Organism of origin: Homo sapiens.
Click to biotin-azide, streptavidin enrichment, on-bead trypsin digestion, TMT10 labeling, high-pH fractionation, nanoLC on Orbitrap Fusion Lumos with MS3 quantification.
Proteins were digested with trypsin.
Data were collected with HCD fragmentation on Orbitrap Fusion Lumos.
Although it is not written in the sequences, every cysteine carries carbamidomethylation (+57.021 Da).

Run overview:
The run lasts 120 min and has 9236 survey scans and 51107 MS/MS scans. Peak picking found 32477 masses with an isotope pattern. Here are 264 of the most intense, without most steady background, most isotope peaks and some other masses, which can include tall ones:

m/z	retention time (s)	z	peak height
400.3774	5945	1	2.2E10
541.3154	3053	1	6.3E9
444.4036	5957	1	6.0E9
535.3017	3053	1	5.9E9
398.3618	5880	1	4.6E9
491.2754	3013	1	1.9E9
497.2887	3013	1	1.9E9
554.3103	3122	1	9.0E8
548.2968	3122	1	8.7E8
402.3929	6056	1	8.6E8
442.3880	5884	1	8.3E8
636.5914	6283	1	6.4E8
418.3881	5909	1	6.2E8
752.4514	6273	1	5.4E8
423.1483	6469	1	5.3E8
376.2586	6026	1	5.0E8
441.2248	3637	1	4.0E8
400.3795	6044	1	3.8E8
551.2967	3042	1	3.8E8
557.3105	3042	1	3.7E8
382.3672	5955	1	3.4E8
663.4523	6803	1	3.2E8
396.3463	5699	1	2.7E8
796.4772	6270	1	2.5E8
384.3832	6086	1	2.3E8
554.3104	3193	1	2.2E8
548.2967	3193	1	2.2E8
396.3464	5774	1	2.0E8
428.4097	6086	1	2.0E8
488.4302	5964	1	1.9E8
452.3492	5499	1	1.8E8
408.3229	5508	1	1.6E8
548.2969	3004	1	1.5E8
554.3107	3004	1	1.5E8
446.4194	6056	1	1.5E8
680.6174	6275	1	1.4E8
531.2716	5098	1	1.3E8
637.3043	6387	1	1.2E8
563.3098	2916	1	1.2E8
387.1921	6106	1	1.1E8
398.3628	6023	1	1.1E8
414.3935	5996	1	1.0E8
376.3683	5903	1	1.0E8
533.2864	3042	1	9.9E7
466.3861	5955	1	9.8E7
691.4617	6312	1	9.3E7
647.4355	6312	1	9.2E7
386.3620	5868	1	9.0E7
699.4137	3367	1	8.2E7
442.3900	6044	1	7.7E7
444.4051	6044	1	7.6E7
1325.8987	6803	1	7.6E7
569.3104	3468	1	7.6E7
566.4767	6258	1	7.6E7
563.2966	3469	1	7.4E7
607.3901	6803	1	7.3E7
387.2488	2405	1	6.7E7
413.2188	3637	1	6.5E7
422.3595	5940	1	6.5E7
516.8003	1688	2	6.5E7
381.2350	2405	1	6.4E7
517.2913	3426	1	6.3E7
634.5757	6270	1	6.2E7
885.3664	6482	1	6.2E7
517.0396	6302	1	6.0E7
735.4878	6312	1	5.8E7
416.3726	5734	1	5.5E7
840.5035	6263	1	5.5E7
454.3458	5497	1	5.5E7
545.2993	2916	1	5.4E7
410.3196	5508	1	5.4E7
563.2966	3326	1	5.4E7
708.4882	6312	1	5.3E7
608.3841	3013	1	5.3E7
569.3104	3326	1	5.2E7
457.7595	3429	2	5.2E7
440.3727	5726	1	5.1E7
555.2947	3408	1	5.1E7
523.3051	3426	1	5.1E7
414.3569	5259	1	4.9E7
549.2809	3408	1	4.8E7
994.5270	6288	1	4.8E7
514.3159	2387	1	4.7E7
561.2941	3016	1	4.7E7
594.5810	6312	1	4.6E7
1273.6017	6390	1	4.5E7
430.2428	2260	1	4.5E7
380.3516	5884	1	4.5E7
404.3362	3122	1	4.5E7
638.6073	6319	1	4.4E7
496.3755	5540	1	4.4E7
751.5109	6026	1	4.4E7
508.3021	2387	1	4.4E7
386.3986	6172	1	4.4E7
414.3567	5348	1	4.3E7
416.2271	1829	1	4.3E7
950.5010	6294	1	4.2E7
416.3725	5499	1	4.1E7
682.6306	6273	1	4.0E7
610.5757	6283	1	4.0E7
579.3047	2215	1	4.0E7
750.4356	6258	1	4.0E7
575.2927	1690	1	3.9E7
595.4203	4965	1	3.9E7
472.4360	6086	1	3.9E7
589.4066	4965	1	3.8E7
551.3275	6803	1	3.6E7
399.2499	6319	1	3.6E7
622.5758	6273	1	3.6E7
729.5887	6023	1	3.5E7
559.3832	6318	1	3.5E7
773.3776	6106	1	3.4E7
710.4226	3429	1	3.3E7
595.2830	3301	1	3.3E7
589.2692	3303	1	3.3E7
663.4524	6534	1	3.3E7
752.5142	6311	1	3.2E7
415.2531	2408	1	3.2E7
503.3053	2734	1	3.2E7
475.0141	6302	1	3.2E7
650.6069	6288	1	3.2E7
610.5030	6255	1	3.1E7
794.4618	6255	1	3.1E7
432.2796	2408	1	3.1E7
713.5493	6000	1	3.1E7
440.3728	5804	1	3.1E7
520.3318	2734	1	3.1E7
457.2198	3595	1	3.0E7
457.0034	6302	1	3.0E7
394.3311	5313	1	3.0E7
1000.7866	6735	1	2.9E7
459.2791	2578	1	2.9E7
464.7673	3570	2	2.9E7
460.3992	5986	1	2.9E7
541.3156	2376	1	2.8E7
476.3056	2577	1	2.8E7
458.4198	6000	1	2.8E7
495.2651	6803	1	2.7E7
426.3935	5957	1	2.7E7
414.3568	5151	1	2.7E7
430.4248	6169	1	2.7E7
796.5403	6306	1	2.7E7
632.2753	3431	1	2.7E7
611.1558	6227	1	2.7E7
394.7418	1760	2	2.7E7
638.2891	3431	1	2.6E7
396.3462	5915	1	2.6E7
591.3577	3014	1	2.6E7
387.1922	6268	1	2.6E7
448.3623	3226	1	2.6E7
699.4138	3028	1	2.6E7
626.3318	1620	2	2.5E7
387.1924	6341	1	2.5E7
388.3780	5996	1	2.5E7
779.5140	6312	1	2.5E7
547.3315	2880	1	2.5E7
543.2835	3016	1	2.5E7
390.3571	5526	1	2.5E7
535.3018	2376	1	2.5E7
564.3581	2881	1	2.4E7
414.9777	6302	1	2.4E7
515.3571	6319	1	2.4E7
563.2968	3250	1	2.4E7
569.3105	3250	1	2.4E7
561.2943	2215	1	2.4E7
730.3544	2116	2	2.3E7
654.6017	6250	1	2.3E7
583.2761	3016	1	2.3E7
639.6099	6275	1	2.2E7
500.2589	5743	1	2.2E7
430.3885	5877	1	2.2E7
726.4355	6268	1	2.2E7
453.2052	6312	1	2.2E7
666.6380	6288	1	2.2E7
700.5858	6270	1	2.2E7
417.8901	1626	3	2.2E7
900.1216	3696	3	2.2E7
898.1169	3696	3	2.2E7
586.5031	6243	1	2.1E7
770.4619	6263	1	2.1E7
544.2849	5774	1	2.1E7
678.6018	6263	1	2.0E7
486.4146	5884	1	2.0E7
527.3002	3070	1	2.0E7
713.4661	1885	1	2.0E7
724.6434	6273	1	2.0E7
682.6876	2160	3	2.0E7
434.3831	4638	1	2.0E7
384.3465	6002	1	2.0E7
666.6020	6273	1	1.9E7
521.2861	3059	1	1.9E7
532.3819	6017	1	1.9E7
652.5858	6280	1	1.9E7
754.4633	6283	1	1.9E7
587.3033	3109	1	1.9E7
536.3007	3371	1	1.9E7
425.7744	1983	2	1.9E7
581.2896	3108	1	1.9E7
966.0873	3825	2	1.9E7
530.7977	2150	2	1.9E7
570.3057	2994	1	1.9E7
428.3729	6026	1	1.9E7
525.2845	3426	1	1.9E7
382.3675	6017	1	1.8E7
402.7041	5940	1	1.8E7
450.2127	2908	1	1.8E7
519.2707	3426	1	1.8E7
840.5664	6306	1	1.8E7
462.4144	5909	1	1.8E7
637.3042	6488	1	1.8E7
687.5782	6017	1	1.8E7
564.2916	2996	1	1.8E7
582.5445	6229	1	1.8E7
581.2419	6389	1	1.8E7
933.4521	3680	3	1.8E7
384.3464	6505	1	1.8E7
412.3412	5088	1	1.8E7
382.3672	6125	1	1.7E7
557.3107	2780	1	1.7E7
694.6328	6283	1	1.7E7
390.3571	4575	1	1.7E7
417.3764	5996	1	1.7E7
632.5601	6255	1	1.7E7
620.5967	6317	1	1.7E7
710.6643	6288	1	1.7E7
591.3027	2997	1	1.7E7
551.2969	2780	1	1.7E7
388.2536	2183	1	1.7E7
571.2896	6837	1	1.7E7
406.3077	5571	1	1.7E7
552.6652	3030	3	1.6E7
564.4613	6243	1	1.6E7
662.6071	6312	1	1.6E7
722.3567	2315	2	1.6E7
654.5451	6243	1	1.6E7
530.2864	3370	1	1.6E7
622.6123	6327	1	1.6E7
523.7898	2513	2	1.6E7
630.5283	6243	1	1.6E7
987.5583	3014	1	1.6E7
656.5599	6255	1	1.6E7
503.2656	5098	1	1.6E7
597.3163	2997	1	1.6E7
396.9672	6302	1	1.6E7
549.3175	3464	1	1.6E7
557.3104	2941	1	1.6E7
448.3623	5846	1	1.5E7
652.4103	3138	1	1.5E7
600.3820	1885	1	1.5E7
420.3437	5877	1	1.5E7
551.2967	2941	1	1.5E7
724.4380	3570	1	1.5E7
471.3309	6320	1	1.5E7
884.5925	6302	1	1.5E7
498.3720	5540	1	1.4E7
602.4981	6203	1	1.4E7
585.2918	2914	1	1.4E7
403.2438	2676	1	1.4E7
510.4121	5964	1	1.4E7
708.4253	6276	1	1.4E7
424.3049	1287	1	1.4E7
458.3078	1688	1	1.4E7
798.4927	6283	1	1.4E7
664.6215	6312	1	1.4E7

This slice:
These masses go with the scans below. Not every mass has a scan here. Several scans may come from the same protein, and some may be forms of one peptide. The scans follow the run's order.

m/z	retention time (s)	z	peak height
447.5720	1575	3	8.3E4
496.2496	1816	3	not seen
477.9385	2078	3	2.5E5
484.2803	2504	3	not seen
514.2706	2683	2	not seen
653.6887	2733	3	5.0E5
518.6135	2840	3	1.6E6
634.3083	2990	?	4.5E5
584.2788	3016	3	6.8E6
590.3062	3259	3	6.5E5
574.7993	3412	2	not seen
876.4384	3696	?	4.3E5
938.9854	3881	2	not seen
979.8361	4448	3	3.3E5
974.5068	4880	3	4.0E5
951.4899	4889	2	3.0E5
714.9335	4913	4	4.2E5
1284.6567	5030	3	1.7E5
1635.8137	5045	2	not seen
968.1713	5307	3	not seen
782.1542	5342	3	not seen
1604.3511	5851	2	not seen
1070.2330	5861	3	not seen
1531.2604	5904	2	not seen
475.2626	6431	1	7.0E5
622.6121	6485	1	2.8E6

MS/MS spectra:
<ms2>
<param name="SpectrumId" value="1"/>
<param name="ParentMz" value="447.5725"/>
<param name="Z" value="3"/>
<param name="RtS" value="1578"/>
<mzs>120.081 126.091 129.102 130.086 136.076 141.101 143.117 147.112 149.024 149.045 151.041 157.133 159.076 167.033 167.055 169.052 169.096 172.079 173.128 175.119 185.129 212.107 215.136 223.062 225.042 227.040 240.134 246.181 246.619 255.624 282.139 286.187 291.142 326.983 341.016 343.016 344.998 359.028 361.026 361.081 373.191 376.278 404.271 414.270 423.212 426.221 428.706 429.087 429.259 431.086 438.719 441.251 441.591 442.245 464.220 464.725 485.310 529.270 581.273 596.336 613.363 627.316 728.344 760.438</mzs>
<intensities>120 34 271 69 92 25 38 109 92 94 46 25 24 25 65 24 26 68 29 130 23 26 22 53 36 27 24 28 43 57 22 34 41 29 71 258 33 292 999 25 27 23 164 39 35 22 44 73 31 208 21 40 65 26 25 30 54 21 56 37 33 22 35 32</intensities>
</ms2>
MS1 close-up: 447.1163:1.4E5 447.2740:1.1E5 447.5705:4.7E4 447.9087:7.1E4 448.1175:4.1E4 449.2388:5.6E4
Fragment matches: 147.112 y(1), 246.181 y(2), 414.270 y(4), 485.310 y(5), 613.363 y(6), 760.438 y(7), 423.212 b(3), 212.107 b(3)++, 255.624 b(4)++, 581.273 b(5), 291.142 b(5)++, 728.344 b(6), 428.706 b(7)++, 464.220 b(8)++, 129.102 y(1)-H2O, 130.086 y(1)-NH3, 596.336 y(6)-NH3, 246.619 b(4)-H2O++, 282.139 b(5)-H2O++, 120.081 imm(F)
Interpretation: REHSAFQAPAVK
Certainty: 0.99

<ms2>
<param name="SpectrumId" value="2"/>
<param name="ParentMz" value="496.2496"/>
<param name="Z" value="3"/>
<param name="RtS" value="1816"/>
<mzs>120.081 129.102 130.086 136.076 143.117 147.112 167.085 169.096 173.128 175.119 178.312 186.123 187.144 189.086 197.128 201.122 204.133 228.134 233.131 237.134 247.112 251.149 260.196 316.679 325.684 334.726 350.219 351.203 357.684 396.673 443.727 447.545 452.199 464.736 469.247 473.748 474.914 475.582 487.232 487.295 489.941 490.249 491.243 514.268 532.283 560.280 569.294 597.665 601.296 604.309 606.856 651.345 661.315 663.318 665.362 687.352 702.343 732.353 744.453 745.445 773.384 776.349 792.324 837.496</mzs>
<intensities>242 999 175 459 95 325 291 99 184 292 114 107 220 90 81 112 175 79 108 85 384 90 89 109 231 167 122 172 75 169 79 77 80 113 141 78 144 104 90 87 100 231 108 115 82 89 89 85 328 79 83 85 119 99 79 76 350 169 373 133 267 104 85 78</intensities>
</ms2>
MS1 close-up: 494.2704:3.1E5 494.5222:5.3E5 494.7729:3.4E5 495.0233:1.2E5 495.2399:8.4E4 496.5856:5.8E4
Fragment matches: 147.112 y(1), 204.133 y(2), 351.203 y(3), 514.268 y(4), 601.296 y(5), 702.343 y(6), 773.384 y(7), 357.684 b(6)++, 443.727 b(8)++, 129.102 y(1)-H2O, 130.086 y(1)-NH3, 186.123 y(2)-H2O, 452.199 y(8)-NH3++, 474.914 p-CH4SO+++, 490.249 p-H2O+++, 120.081 imm(F), 136.076 imm(Y)
Interpretation: KHLTSM(+15.99)ATSYFGK
Certainty: 0.99

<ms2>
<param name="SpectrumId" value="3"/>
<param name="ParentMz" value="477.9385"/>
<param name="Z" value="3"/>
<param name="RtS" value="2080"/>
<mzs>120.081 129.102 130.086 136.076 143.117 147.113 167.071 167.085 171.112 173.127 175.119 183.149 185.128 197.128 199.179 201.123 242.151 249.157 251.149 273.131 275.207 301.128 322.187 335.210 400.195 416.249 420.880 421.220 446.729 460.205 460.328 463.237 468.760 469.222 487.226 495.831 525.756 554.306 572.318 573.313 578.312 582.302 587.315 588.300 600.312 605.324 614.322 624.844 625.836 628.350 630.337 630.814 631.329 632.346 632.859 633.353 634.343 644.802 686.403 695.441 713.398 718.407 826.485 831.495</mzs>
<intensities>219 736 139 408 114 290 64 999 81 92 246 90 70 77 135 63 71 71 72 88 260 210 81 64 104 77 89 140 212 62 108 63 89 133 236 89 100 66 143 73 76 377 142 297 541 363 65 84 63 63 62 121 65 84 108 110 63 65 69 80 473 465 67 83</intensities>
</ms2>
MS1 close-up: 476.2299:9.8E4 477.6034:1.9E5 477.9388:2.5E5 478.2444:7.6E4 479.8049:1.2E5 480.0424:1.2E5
Fragment matches: 147.113 y(1), 275.207 y(2), 605.324 y(5), 718.407 y(6), 831.495 y(7), 416.249 y(7)++, 301.128 b(2), 400.195 b(3), 487.226 b(4), 600.312 b(5), 713.398 b(6), 826.485 b(7), 129.102 y(1)-H2O, 130.086 y(1)-NH3, 587.315 y(5)-H2O, 588.300 y(5)-NH3, 469.222 b(4)-H2O, 582.302 b(5)-H2O, 273.131 a(2), 572.318 a(5), 173.127 internal SI-CO, 201.123 internal SI, 242.151 internal LQ, 136.076 imm(Y)
Interpretation: HYVSILLQSDKK at M+1
Certainty: 0.99

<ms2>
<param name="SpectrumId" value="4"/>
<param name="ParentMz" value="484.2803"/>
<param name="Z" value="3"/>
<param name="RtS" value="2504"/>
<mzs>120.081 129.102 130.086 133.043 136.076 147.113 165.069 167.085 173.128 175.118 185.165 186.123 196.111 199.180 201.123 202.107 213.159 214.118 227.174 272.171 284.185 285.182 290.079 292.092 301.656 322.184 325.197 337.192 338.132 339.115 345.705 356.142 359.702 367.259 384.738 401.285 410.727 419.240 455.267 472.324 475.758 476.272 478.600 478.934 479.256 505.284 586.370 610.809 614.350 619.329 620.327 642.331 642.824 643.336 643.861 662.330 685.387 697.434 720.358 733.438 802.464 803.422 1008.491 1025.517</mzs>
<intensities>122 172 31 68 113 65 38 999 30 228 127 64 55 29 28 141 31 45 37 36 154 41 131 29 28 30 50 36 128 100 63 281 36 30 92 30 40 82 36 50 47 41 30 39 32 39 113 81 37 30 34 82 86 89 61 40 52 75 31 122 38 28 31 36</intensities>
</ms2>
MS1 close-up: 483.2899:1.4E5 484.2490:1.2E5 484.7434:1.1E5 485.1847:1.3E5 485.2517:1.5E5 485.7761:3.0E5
Fragment matches: 175.118 y(1), 401.285 y(3), 472.324 y(4), 586.370 y(5), 733.438 y(6), 505.284 b(4), 619.329 b(5), 359.702 b(6)++, 301.656 b(5)-NH3++, 478.600 p-NH3+++, 120.081 imm(F), 136.076 imm(Y), 478.934 p-NH3+++ isotope
Interpretation: RGYKNVFNALIR
Certainty: 0.99

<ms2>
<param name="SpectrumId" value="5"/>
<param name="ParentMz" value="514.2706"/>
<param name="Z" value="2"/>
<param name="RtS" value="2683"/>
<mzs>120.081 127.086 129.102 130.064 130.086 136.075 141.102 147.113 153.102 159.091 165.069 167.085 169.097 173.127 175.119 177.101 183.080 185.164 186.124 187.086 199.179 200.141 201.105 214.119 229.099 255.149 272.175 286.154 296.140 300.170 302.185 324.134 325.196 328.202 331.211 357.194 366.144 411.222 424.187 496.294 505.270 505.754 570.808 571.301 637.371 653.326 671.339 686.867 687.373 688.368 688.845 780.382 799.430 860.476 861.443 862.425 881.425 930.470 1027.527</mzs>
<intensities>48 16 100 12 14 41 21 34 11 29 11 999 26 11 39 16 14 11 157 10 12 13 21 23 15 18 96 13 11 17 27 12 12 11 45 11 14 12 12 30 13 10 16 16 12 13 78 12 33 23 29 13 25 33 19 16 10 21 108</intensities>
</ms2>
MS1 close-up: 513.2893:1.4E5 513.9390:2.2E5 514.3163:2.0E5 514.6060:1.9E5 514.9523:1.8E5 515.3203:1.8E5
Fragment matches: 147.113 y(1), 411.222 y(3), 671.339 y(5), 799.430 y(6), 930.470 y(7), 229.099 b(2), 357.194 b(3), 780.382 b(6), 881.425 b(7), 129.102 y(1)-H2O, 130.086 y(1)-NH3, 653.326 y(5)-H2O, 201.105 a(2), 505.754 p-NH3++, 1027.527 p, 136.075 imm(Y)
Interpretation: PMKPYYTK
Certainty: 0.90

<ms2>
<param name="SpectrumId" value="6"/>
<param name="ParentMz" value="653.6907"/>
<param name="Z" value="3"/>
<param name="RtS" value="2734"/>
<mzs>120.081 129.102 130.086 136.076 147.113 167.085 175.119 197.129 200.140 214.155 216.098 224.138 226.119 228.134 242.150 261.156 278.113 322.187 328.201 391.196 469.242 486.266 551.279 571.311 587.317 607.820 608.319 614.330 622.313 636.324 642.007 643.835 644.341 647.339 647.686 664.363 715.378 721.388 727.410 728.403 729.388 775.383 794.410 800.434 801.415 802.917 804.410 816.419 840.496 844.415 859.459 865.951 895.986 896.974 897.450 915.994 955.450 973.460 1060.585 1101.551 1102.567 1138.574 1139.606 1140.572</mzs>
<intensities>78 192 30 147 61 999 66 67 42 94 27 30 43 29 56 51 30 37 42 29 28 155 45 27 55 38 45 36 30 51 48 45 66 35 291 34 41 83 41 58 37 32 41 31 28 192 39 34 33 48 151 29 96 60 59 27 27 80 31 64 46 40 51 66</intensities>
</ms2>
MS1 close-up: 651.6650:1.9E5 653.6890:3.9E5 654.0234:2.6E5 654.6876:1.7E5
Fragment matches: 147.113 y(1), 261.156 y(2), 486.266 y(4), 587.317 y(5), 715.378 y(6), 844.415 y(7), 973.460 y(8), 1101.551 y(9), 551.279 y(9)++, 607.820 y(10)++, 664.363 y(11)++, 721.388 y(12)++, 802.917 y(13)++, 859.459 y(14)++, 915.994 y(15)++, 242.150 b(2), 129.102 y(1)-H2O, 130.086 y(1)-NH3, 469.242 y(4)-NH3, 955.450 y(8)-H2O, 794.410 y(13)-NH3++, 224.138 b(2)-H2O, 614.330 b(5)-H2O, 727.410 b(6)-H2O, 728.403 b(6)-NH3, 840.496 b(7)-H2O, 214.155 a(2), 647.686 p-H2O+++, 200.140 internal NL-CO, 226.119 internal PQ, 228.134 internal NL, 278.113 internal YN, 391.196 internal IYN, 136.076 imm(Y), 608.319 y(10)++ isotope
Interpretation: QLIYNLLKEEQTPQNK
Certainty: 0.99

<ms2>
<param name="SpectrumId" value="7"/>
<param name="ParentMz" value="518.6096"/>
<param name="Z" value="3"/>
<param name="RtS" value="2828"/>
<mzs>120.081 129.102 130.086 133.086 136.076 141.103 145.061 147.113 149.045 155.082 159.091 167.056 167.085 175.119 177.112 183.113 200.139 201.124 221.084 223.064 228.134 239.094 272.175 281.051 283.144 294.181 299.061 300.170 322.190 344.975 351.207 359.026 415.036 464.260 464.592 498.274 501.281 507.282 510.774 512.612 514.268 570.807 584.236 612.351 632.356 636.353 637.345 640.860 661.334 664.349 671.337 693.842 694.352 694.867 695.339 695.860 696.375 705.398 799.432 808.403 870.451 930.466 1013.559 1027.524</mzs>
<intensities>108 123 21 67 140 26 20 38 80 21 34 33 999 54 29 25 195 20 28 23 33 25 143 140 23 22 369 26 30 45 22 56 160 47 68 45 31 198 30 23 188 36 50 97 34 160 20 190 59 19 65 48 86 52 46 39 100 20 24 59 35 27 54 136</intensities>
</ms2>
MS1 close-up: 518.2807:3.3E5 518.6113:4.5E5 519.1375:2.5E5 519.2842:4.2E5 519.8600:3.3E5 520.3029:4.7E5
Relative to scan 5, this peptide measures about 526.28 Da heavier. Recurring here: that scan's y(1), y(5), y(6) and y(7).
Fragment matches: 147.113 y(1), 671.337 y(5), 799.432 y(6), 930.466 y(7), 1027.524 y(8), 514.268 y(8)++, 570.807 y(9)++, 228.134 b(2), 129.102 y(1)-H2O, 130.086 y(1)-NH3, 200.139 a(2), 512.612 p-H2O+++, 136.076 imm(Y), 159.091 imm(W)
Interpretation: NIWIPMKPYYTK
Certainty: 0.99

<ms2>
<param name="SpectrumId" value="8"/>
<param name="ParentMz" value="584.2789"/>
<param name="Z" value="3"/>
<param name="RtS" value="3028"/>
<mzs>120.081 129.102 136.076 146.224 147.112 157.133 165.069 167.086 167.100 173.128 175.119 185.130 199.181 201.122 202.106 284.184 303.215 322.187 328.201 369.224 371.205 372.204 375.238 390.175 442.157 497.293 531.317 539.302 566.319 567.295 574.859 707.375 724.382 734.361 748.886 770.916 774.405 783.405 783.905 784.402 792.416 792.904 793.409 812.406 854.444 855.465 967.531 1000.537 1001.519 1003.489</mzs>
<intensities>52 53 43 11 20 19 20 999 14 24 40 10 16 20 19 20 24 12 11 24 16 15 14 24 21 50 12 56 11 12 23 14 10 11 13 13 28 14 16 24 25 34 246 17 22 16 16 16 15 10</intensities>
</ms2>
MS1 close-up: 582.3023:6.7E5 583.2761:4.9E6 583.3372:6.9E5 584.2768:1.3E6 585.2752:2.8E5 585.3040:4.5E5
Fragment matches: none
Interpretation: no reliable match

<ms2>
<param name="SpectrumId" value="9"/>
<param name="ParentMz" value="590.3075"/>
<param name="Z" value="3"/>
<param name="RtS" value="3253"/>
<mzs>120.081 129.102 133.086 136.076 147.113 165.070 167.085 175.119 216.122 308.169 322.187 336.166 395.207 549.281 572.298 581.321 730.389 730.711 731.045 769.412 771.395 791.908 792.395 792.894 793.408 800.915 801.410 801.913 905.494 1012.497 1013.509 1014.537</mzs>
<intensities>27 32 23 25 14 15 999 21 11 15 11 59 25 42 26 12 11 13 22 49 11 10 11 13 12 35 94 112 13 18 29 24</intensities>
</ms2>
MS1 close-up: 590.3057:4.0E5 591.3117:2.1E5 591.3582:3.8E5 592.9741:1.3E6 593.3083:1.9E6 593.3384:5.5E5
Fragment matches: 175.119 y(1), 549.281 y(4), 793.408 y(6), 136.076 imm(Y)
Interpretation: KYN(+0.98)ILGTNAIMDKMR
Certainty: 0.35
Lower-ranked matches: KYNILGTN(+0.98)AIMDKMR (0.20)

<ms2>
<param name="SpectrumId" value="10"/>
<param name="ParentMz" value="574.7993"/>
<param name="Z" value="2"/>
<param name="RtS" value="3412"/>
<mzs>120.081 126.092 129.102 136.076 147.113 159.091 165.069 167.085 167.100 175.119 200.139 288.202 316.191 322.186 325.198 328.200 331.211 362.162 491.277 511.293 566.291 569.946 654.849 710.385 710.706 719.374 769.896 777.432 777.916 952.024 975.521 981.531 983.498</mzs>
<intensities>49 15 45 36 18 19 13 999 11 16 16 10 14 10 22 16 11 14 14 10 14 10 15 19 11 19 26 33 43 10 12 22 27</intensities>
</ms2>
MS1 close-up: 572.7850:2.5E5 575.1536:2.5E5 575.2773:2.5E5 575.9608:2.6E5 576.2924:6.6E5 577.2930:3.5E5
Fragment matches: none
Interpretation: no reliable match

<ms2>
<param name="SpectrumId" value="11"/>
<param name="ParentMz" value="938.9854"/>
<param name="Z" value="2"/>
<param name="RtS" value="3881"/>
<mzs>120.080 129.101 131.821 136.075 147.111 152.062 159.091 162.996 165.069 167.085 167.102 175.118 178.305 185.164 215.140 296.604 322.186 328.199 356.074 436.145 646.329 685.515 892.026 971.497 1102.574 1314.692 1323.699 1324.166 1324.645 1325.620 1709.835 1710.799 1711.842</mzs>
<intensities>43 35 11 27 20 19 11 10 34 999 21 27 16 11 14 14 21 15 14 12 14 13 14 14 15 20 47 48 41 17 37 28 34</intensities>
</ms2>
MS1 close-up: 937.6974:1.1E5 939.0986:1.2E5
Fragment matches: none
Interpretation: unidentified

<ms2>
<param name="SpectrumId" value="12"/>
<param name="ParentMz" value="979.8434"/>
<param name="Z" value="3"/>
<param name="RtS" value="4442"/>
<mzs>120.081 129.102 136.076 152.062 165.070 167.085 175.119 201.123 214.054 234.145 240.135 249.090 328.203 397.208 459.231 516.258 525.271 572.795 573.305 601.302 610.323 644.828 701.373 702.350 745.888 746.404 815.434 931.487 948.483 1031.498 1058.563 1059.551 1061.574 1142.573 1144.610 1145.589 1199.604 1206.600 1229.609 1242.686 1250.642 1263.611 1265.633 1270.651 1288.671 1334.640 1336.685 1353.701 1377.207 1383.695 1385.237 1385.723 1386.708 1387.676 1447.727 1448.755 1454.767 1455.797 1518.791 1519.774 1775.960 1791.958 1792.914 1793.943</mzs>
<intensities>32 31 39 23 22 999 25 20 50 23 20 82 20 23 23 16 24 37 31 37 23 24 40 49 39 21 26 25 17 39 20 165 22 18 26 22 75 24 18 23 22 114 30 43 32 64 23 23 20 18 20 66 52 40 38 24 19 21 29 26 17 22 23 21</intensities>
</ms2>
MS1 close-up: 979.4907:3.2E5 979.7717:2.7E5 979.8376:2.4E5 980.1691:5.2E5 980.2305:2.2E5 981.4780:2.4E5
Fragment matches: 234.145 y(2), 397.208 y(3), 601.302 y(5), 702.350 y(6), 815.434 y(7), 1059.551 y(9), 1206.600 y(10), 1263.611 y(11), 1334.640 y(12), 1447.727 y(13), 1518.791 y(14), 249.090 b(2), 459.231 b(4), 948.483 b(9), 129.102 y(1)-H2O, 1270.651 y(12)-CH4SO, 1454.767 y(14)-CH4SO, 1336.685 y(26)-NH3++, 1031.498 b(10)-H2O, 1144.610 b(11)-H2O, 120.081 imm(F), 136.076 imm(Y)
Interpretation: TM(+15.99)PLTSTSLTIGSLALAGM(+15.99)PFLTGFYSK
Certainty: 0.90

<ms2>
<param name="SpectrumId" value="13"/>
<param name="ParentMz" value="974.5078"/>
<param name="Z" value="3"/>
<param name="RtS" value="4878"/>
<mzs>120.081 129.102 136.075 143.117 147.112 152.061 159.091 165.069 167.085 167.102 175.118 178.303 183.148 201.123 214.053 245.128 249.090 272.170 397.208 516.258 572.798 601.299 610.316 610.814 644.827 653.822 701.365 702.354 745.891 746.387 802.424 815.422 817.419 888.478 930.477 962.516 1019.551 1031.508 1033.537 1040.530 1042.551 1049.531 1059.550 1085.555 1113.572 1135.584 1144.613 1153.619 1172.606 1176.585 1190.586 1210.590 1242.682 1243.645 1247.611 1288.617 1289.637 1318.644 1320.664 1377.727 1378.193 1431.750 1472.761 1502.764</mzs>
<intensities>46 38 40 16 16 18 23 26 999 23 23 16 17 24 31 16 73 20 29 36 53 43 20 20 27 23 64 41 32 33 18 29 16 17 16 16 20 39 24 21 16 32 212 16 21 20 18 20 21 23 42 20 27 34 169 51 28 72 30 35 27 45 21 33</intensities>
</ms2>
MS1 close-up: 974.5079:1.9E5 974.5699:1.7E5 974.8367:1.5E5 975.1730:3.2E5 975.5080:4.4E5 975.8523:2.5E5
Relative to scan 12, the neutral mass is about 16.01 Da lighter. The peaks in common include scan 12's b(2), y(3), y(5), y(6), y(7) and y(9). Moved by the same mass: scan 12's y(10) to 1190.586, y(11) to 1247.611, y(12) to 1318.644, y(13) to 1431.750, y(14) to 1502.764.
Fragment matches: 147.112 y(1), 397.208 y(3), 601.299 y(5), 702.354 y(6), 815.422 y(7), 962.516 y(8), 1059.550 y(9), 1190.586 y(10), 1247.611 y(11), 1318.644 y(12), 1431.750 y(13), 1502.764 y(14), 249.090 b(2), 1049.531 b(10), 129.102 y(1)-H2O, 1172.606 y(23)-H2O++, 930.477 b(9)-H2O, 1031.508 b(10)-H2O, 1144.613 b(11)-H2O, 1472.761 b(15)-H2O, 120.081 imm(F), 136.075 imm(Y)
Interpretation: TM(+15.99)PLTSTSLTIGSLALAGMPFLTGFYSK
Certainty: 0.99

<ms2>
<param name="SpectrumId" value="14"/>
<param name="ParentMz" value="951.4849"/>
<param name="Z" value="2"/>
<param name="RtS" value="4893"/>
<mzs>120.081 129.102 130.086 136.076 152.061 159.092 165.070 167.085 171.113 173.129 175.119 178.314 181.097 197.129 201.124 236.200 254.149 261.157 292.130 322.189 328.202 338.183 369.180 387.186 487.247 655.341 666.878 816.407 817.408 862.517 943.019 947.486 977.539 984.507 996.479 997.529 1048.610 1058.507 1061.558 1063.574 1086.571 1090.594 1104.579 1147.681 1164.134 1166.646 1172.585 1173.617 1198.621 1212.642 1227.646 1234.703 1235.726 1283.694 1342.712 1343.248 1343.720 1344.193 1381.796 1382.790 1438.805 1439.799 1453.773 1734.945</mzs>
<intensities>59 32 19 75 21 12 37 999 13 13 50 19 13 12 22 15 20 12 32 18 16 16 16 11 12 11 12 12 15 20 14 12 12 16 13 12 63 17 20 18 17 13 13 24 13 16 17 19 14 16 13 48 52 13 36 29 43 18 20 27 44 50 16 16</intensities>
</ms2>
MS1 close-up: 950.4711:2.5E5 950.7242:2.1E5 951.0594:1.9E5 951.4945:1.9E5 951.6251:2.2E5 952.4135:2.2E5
Fragment matches: none
Interpretation: unidentified

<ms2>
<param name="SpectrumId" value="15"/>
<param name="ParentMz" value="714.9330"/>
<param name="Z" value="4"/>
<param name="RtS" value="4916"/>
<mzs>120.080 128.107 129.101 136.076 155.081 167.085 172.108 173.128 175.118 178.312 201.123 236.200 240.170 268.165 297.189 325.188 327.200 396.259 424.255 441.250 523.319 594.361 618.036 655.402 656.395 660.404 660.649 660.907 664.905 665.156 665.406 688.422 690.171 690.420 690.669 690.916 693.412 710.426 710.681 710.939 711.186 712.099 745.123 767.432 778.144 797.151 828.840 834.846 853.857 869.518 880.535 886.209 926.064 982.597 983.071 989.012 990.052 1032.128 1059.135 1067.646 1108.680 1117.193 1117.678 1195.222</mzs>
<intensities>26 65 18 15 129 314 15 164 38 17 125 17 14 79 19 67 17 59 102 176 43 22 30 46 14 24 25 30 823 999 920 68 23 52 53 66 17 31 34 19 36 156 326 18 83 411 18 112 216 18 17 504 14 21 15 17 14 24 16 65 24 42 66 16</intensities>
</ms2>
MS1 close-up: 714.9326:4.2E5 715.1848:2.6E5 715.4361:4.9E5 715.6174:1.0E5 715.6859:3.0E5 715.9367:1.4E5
Fragment matches: 175.118 y(1), 441.250 y(8)++, 869.518 y(15)++, 926.064 y(16)++, 982.597 y(17)++, 655.402 y(17)+++, 1032.128 y(18)++, 688.422 y(18)+++, 1067.646 y(19)++, 712.099 y(19)+++, 1117.193 y(20)++, 745.123 y(20)+++, 778.144 y(21)+++, 1195.222 y(22)++, 797.151 y(22)+++, 834.846 y(23)+++, 853.857 y(24)+++, 886.209 y(25)+++, 664.905 y(25)++++, 690.171 y(26)++++, 201.123 b(2), 1059.135 y(19)-NH3++, 1108.680 y(20)-NH3++, 173.128 a(2), 710.426 p-H2O++++, 710.681 p-NH3++++, 268.165 internal PGL, 325.188 internal PGLG, 327.200 internal GLGV, 424.255 internal PGLGV, 120.080 imm(F), 665.156 y(25)++++ isotope, 665.406 y(25)++++ 2nd isotope, 690.420 y(26)++++ isotope, 690.669 y(26)++++ 2nd isotope, 690.916 y(26)++++ 3rd isotope
Interpretation: VTPGLGVVAVLLLFLVVREPPRGAVER
Certainty: 0.99

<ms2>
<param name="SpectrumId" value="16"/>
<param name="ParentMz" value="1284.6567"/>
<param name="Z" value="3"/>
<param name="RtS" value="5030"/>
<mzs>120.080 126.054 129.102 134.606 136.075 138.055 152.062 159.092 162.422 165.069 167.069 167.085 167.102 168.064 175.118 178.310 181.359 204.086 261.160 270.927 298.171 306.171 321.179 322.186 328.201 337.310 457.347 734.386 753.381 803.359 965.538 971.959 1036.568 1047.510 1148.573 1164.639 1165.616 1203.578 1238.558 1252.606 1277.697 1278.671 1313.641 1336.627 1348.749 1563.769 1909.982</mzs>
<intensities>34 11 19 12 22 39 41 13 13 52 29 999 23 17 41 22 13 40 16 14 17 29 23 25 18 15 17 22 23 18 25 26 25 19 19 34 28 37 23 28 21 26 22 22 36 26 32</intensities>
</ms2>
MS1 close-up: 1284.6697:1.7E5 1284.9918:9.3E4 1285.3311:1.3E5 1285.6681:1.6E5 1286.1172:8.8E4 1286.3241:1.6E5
Fragment matches: none
Interpretation: no confident match

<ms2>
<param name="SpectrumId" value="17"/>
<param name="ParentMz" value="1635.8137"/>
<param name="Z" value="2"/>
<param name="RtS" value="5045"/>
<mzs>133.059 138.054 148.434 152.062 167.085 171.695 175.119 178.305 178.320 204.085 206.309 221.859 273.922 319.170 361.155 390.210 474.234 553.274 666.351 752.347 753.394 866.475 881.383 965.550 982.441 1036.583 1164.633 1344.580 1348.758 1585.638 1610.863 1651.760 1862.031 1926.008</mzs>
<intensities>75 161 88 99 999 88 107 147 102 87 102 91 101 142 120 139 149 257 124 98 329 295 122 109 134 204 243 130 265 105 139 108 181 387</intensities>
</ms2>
Fragment matches: 175.119 y(1), 319.170 y(3), 390.210 y(4), 553.274 y(5), 666.351 y(6), 753.394 y(7), 866.475 y(8), 965.550 y(9), 1036.583 y(10), 1164.633 y(11), 1348.758 y(13), 1610.863 y(15), 1926.008 y(18), 361.155 b(3), 474.234 b(4), 752.347 b(6), 881.383 b(7), 982.441 b(8)
Interpretation: MTQIMFETFNVPAM(+15.99)YVAIQAVLSLYASGR at M+3
Certainty: 0.60
Lower-ranked matches: MTQIMFETFN(+0.98)VPAM(+15.99)YVAIQAVLSLYASGR at M+2 (0.20)
Either deamidation, or the instrument picked a heavier isotope.

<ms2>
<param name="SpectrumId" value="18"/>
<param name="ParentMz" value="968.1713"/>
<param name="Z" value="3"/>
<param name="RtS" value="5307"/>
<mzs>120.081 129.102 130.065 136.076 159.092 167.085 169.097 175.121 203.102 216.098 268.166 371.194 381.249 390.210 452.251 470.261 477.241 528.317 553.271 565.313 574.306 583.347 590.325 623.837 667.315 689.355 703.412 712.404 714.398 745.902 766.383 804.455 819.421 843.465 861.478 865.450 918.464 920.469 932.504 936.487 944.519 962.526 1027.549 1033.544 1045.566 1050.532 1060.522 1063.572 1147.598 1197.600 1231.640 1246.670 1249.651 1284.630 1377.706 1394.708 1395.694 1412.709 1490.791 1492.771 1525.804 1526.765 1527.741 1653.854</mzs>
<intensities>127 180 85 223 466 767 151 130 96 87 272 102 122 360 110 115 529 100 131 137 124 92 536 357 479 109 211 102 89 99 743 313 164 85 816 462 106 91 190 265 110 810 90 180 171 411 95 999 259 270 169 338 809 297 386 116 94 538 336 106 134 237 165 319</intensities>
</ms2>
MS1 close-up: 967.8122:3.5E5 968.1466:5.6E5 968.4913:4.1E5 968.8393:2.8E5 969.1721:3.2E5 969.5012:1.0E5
Fragment matches: 175.121 y(1), 390.210 y(3), 477.241 y(4), 590.325 y(5), 703.412 y(6), 804.455 y(7), 861.478 y(8), 962.526 y(9), 1063.572 y(10), 1249.651 y(11), 1412.709 y(12), 1525.804 y(13), 819.421 b(7), 932.504 b(8), 1147.598 b(10), 574.306 b(10)++, 1246.670 b(11), 623.837 b(11)++, 1377.706 b(12), 689.355 b(12)++, 1490.791 b(13), 745.902 b(13)++, 1653.854 b(14), 920.469 b(15)++, 843.465 y(8)-H2O, 944.519 y(9)-H2O, 1045.566 y(10)-H2O, 1231.640 y(11)-H2O, 1394.708 y(12)-H2O, 1395.694 y(12)-NH3, 203.102 internal TT, 216.098 internal TN, 120.081 imm(F), 136.076 imm(Y), 159.092 imm(W)
Interpretation: KFSLDDLLTNVMLYWTTGTIISSQR
Certainty: 0.99

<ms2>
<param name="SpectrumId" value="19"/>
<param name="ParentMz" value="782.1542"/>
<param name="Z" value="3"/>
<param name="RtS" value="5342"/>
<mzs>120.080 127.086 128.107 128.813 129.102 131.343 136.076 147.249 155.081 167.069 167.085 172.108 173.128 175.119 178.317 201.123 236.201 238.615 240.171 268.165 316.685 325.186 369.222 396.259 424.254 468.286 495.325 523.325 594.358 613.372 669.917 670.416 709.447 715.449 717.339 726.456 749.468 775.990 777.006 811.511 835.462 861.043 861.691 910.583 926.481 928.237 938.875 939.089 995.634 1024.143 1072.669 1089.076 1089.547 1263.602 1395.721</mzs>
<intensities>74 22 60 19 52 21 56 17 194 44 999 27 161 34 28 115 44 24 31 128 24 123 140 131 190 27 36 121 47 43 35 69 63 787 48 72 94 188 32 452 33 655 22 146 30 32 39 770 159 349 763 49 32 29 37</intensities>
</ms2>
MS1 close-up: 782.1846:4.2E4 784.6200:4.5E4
Against scan 15, this peptide measures about 512.26 Da lighter. Recurring here: scan 15's b(2) and y(1). Moved by the same mass, divided by the ion's charge: that scan's y(15)++ to 613.372 (y(10)++ here), y(17)++ to 726.456 (y(12)++ here), y(18)++ to 775.990 (y(13)++ here), y(19)++ to 811.511 (y(14)++ here), y(20)++ to 861.043 (y(15)++ here).
Fragment matches: 175.119 y(1), 369.222 y(3), 613.372 y(10)++, 669.917 y(11)++, 726.456 y(12)++, 775.990 y(13)++, 811.511 y(14)++, 861.043 y(15)++, 910.583 y(16)++, 939.089 y(17)++, 995.634 y(18)++, 1024.143 y(19)++, 1072.669 y(20)++, 715.449 y(20)+++, 201.123 b(2), 468.286 b(5), 173.128 a(2), 127.086 internal PG-CO, 155.081 internal PG, 268.165 internal PGL, 325.186 internal PGLG, 424.254 internal PGLGV, 523.325 internal PGLGVV, 120.080 imm(F)
Interpretation: VTPGLGVVAVLLLFLVVREPPR
Certainty: 0.99

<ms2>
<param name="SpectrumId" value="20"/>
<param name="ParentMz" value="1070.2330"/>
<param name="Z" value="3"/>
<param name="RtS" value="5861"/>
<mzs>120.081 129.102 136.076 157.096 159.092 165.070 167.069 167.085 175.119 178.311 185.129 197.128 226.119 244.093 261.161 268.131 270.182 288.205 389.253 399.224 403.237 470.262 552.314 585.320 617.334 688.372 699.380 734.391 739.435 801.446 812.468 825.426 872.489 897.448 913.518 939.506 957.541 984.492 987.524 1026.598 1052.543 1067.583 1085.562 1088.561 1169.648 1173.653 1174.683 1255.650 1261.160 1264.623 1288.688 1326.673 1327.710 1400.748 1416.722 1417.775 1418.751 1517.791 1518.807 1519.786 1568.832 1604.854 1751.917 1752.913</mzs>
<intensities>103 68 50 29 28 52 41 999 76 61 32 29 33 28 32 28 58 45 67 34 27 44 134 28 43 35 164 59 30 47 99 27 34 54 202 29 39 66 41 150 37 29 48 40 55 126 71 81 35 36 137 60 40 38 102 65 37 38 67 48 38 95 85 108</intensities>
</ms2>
Fragment matches: 175.119 y(1), 288.205 y(2), 389.253 y(3), 552.314 y(4), 699.380 y(5), 812.468 y(6), 913.518 y(7), 1026.598 y(8), 1173.653 y(9), 1288.688 y(10), 1517.791 y(12), 1604.854 y(13), 1751.917 y(14), 157.096 b(2), 270.182 b(3), 739.435 b(8), 957.541 b(10), 129.102 a(2), 399.224 internal IPST, 403.237 internal LAFA, 470.262 internal PSTLA, 120.081 imm(F), 136.076 imm(Y), 1752.913 y(14) isotope
Interpretation: GVIPSTLAFALADTVFSTQDFLTLFYTLR at M+1
Certainty: 0.85

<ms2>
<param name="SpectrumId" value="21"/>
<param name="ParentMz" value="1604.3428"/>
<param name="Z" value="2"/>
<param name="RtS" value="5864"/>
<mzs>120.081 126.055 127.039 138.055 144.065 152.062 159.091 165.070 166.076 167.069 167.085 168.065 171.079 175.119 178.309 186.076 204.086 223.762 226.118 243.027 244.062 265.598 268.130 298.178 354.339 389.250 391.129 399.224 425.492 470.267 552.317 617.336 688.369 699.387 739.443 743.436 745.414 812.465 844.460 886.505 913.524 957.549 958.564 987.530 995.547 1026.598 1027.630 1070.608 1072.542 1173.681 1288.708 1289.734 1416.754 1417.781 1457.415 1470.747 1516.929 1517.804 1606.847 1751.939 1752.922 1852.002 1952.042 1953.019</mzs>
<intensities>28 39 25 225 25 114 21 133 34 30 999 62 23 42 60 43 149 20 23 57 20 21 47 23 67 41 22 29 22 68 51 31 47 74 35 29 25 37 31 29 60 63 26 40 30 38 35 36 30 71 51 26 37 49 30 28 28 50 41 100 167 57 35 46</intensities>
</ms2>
Fragment matches: 175.119 y(1), 389.250 y(3), 552.317 y(4), 699.387 y(5), 812.465 y(6), 913.524 y(7), 1026.598 y(8), 1173.681 y(9), 1288.708 y(10), 1416.754 y(11), 1517.804 y(12), 1952.042 y(16), 739.443 b(8), 886.505 b(9), 957.549 b(10), 1070.608 b(11), 120.081 imm(F)
Interpretation: GVIPSTLAFALADTVFSTQDFLTLFYTLR
Certainty: 0.99

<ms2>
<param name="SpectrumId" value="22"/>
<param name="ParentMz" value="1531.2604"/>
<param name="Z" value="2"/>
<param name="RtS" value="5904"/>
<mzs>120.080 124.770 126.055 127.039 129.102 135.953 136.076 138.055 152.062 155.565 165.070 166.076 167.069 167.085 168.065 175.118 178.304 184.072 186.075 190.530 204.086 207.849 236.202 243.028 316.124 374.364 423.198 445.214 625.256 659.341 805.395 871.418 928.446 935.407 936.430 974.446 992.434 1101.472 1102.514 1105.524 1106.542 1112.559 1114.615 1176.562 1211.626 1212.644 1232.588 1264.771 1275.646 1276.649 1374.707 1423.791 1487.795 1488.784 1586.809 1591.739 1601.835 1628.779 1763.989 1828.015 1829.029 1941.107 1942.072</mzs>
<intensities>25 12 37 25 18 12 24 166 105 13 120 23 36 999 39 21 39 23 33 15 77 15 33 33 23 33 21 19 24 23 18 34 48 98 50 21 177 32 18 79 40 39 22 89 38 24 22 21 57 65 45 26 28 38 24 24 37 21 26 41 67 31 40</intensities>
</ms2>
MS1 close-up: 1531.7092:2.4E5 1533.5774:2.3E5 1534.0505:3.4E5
Fragment matches: 625.256 y(5), 935.407 y(9), 992.434 y(10), 1105.524 y(11), 1176.562 y(12), 1275.646 y(13), 1374.707 y(14), 1487.795 y(15), 1828.015 y(19), 1941.107 y(20), 1232.588 b(10), 129.102 y(1)-H2O, 928.446 y(10)-CH4SO, 974.446 y(10)-H2O, 1423.791 y(15)-CH4SO, 1101.472 b(9)-H2O, 120.080 imm(F), 136.076 imm(Y), 1276.649 y(13) isotope, 1829.029 y(19) isotope
Interpretation: YDFFQTMSVIGGLLLVVALGPGGVSM(+15.99)DEK at M+2
Certainty: 0.85

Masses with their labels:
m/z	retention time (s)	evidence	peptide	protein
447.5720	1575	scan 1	REHSAFQAPAVK	TRAM1
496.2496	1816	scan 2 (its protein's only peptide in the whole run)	KHLTSM(+15.99)ATSYFGK	TVP23B (or a close relative) (rests on one peptide)
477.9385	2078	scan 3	HYVSILLQSDKK at M+1	EMC3
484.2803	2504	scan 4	RGYKNVFNALIR	SLC25A11
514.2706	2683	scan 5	PMKPYYTK	ATP5MJ
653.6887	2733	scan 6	QLIYNLLKEEQTPQNK	LDHA
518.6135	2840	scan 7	NIWIPMKPYYTK	ATP5MJ
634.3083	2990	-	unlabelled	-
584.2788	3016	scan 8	unlabelled	-
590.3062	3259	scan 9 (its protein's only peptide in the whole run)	KYN(+0.98)ILGTNAIMDKMR (only a guess)	HNRNPUL1, if the peptide is right (rests on one peptide)
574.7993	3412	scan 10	unlabelled	-
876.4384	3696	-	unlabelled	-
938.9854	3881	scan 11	unlabelled	-
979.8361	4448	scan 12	TM(+15.99)PLTSTSLTIGSLALAGM(+15.99)PFLTGFYSK	MT-ND5
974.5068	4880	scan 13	TM(+15.99)PLTSTSLTIGSLALAGMPFLTGFYSK	MT-ND5
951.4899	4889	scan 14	unlabelled	-
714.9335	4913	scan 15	VTPGLGVVAVLLLFLVVREPPRGAVER	SPNS1
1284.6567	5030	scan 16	unlabelled	-
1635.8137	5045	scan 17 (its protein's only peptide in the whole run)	MTQIMFETFNVPAM(+15.99)YVAIQAVLSLYASGR at M+3 (uncertain)	ACTC1 (or a close relative), if the peptide is right (rests on one peptide)
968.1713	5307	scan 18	KFSLDDLLTNVMLYWTTGTIISSQR	EPHX1
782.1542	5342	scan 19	VTPGLGVVAVLLLFLVVREPPR	SPNS1
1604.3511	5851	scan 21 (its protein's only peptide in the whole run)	GVIPSTLAFALADTVFSTQDFLTLFYTLR	SIGMAR1 (rests on one peptide)
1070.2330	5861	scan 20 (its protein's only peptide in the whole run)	GVIPSTLAFALADTVFSTQDFLTLFYTLR at M+1	SIGMAR1 (rests on one peptide)
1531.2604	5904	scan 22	YDFFQTMSVIGGLLLVVALGPGGVSM(+15.99)DEK at M+2	SURF4
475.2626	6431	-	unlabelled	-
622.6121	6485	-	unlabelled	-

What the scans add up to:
- Scans 5 and 7: 2 peptides of ATP synthase F(0) complex subunit j, mitochondrial (ATP5MJ, P56378). These scans cover residues 8-19 of its 58 residues.
- Scans 15 and 19: 2 peptides of Protein spinster homolog 1 (SPNS1, Q9H2V7). These scans cover residues 222-248 of its 528 residues.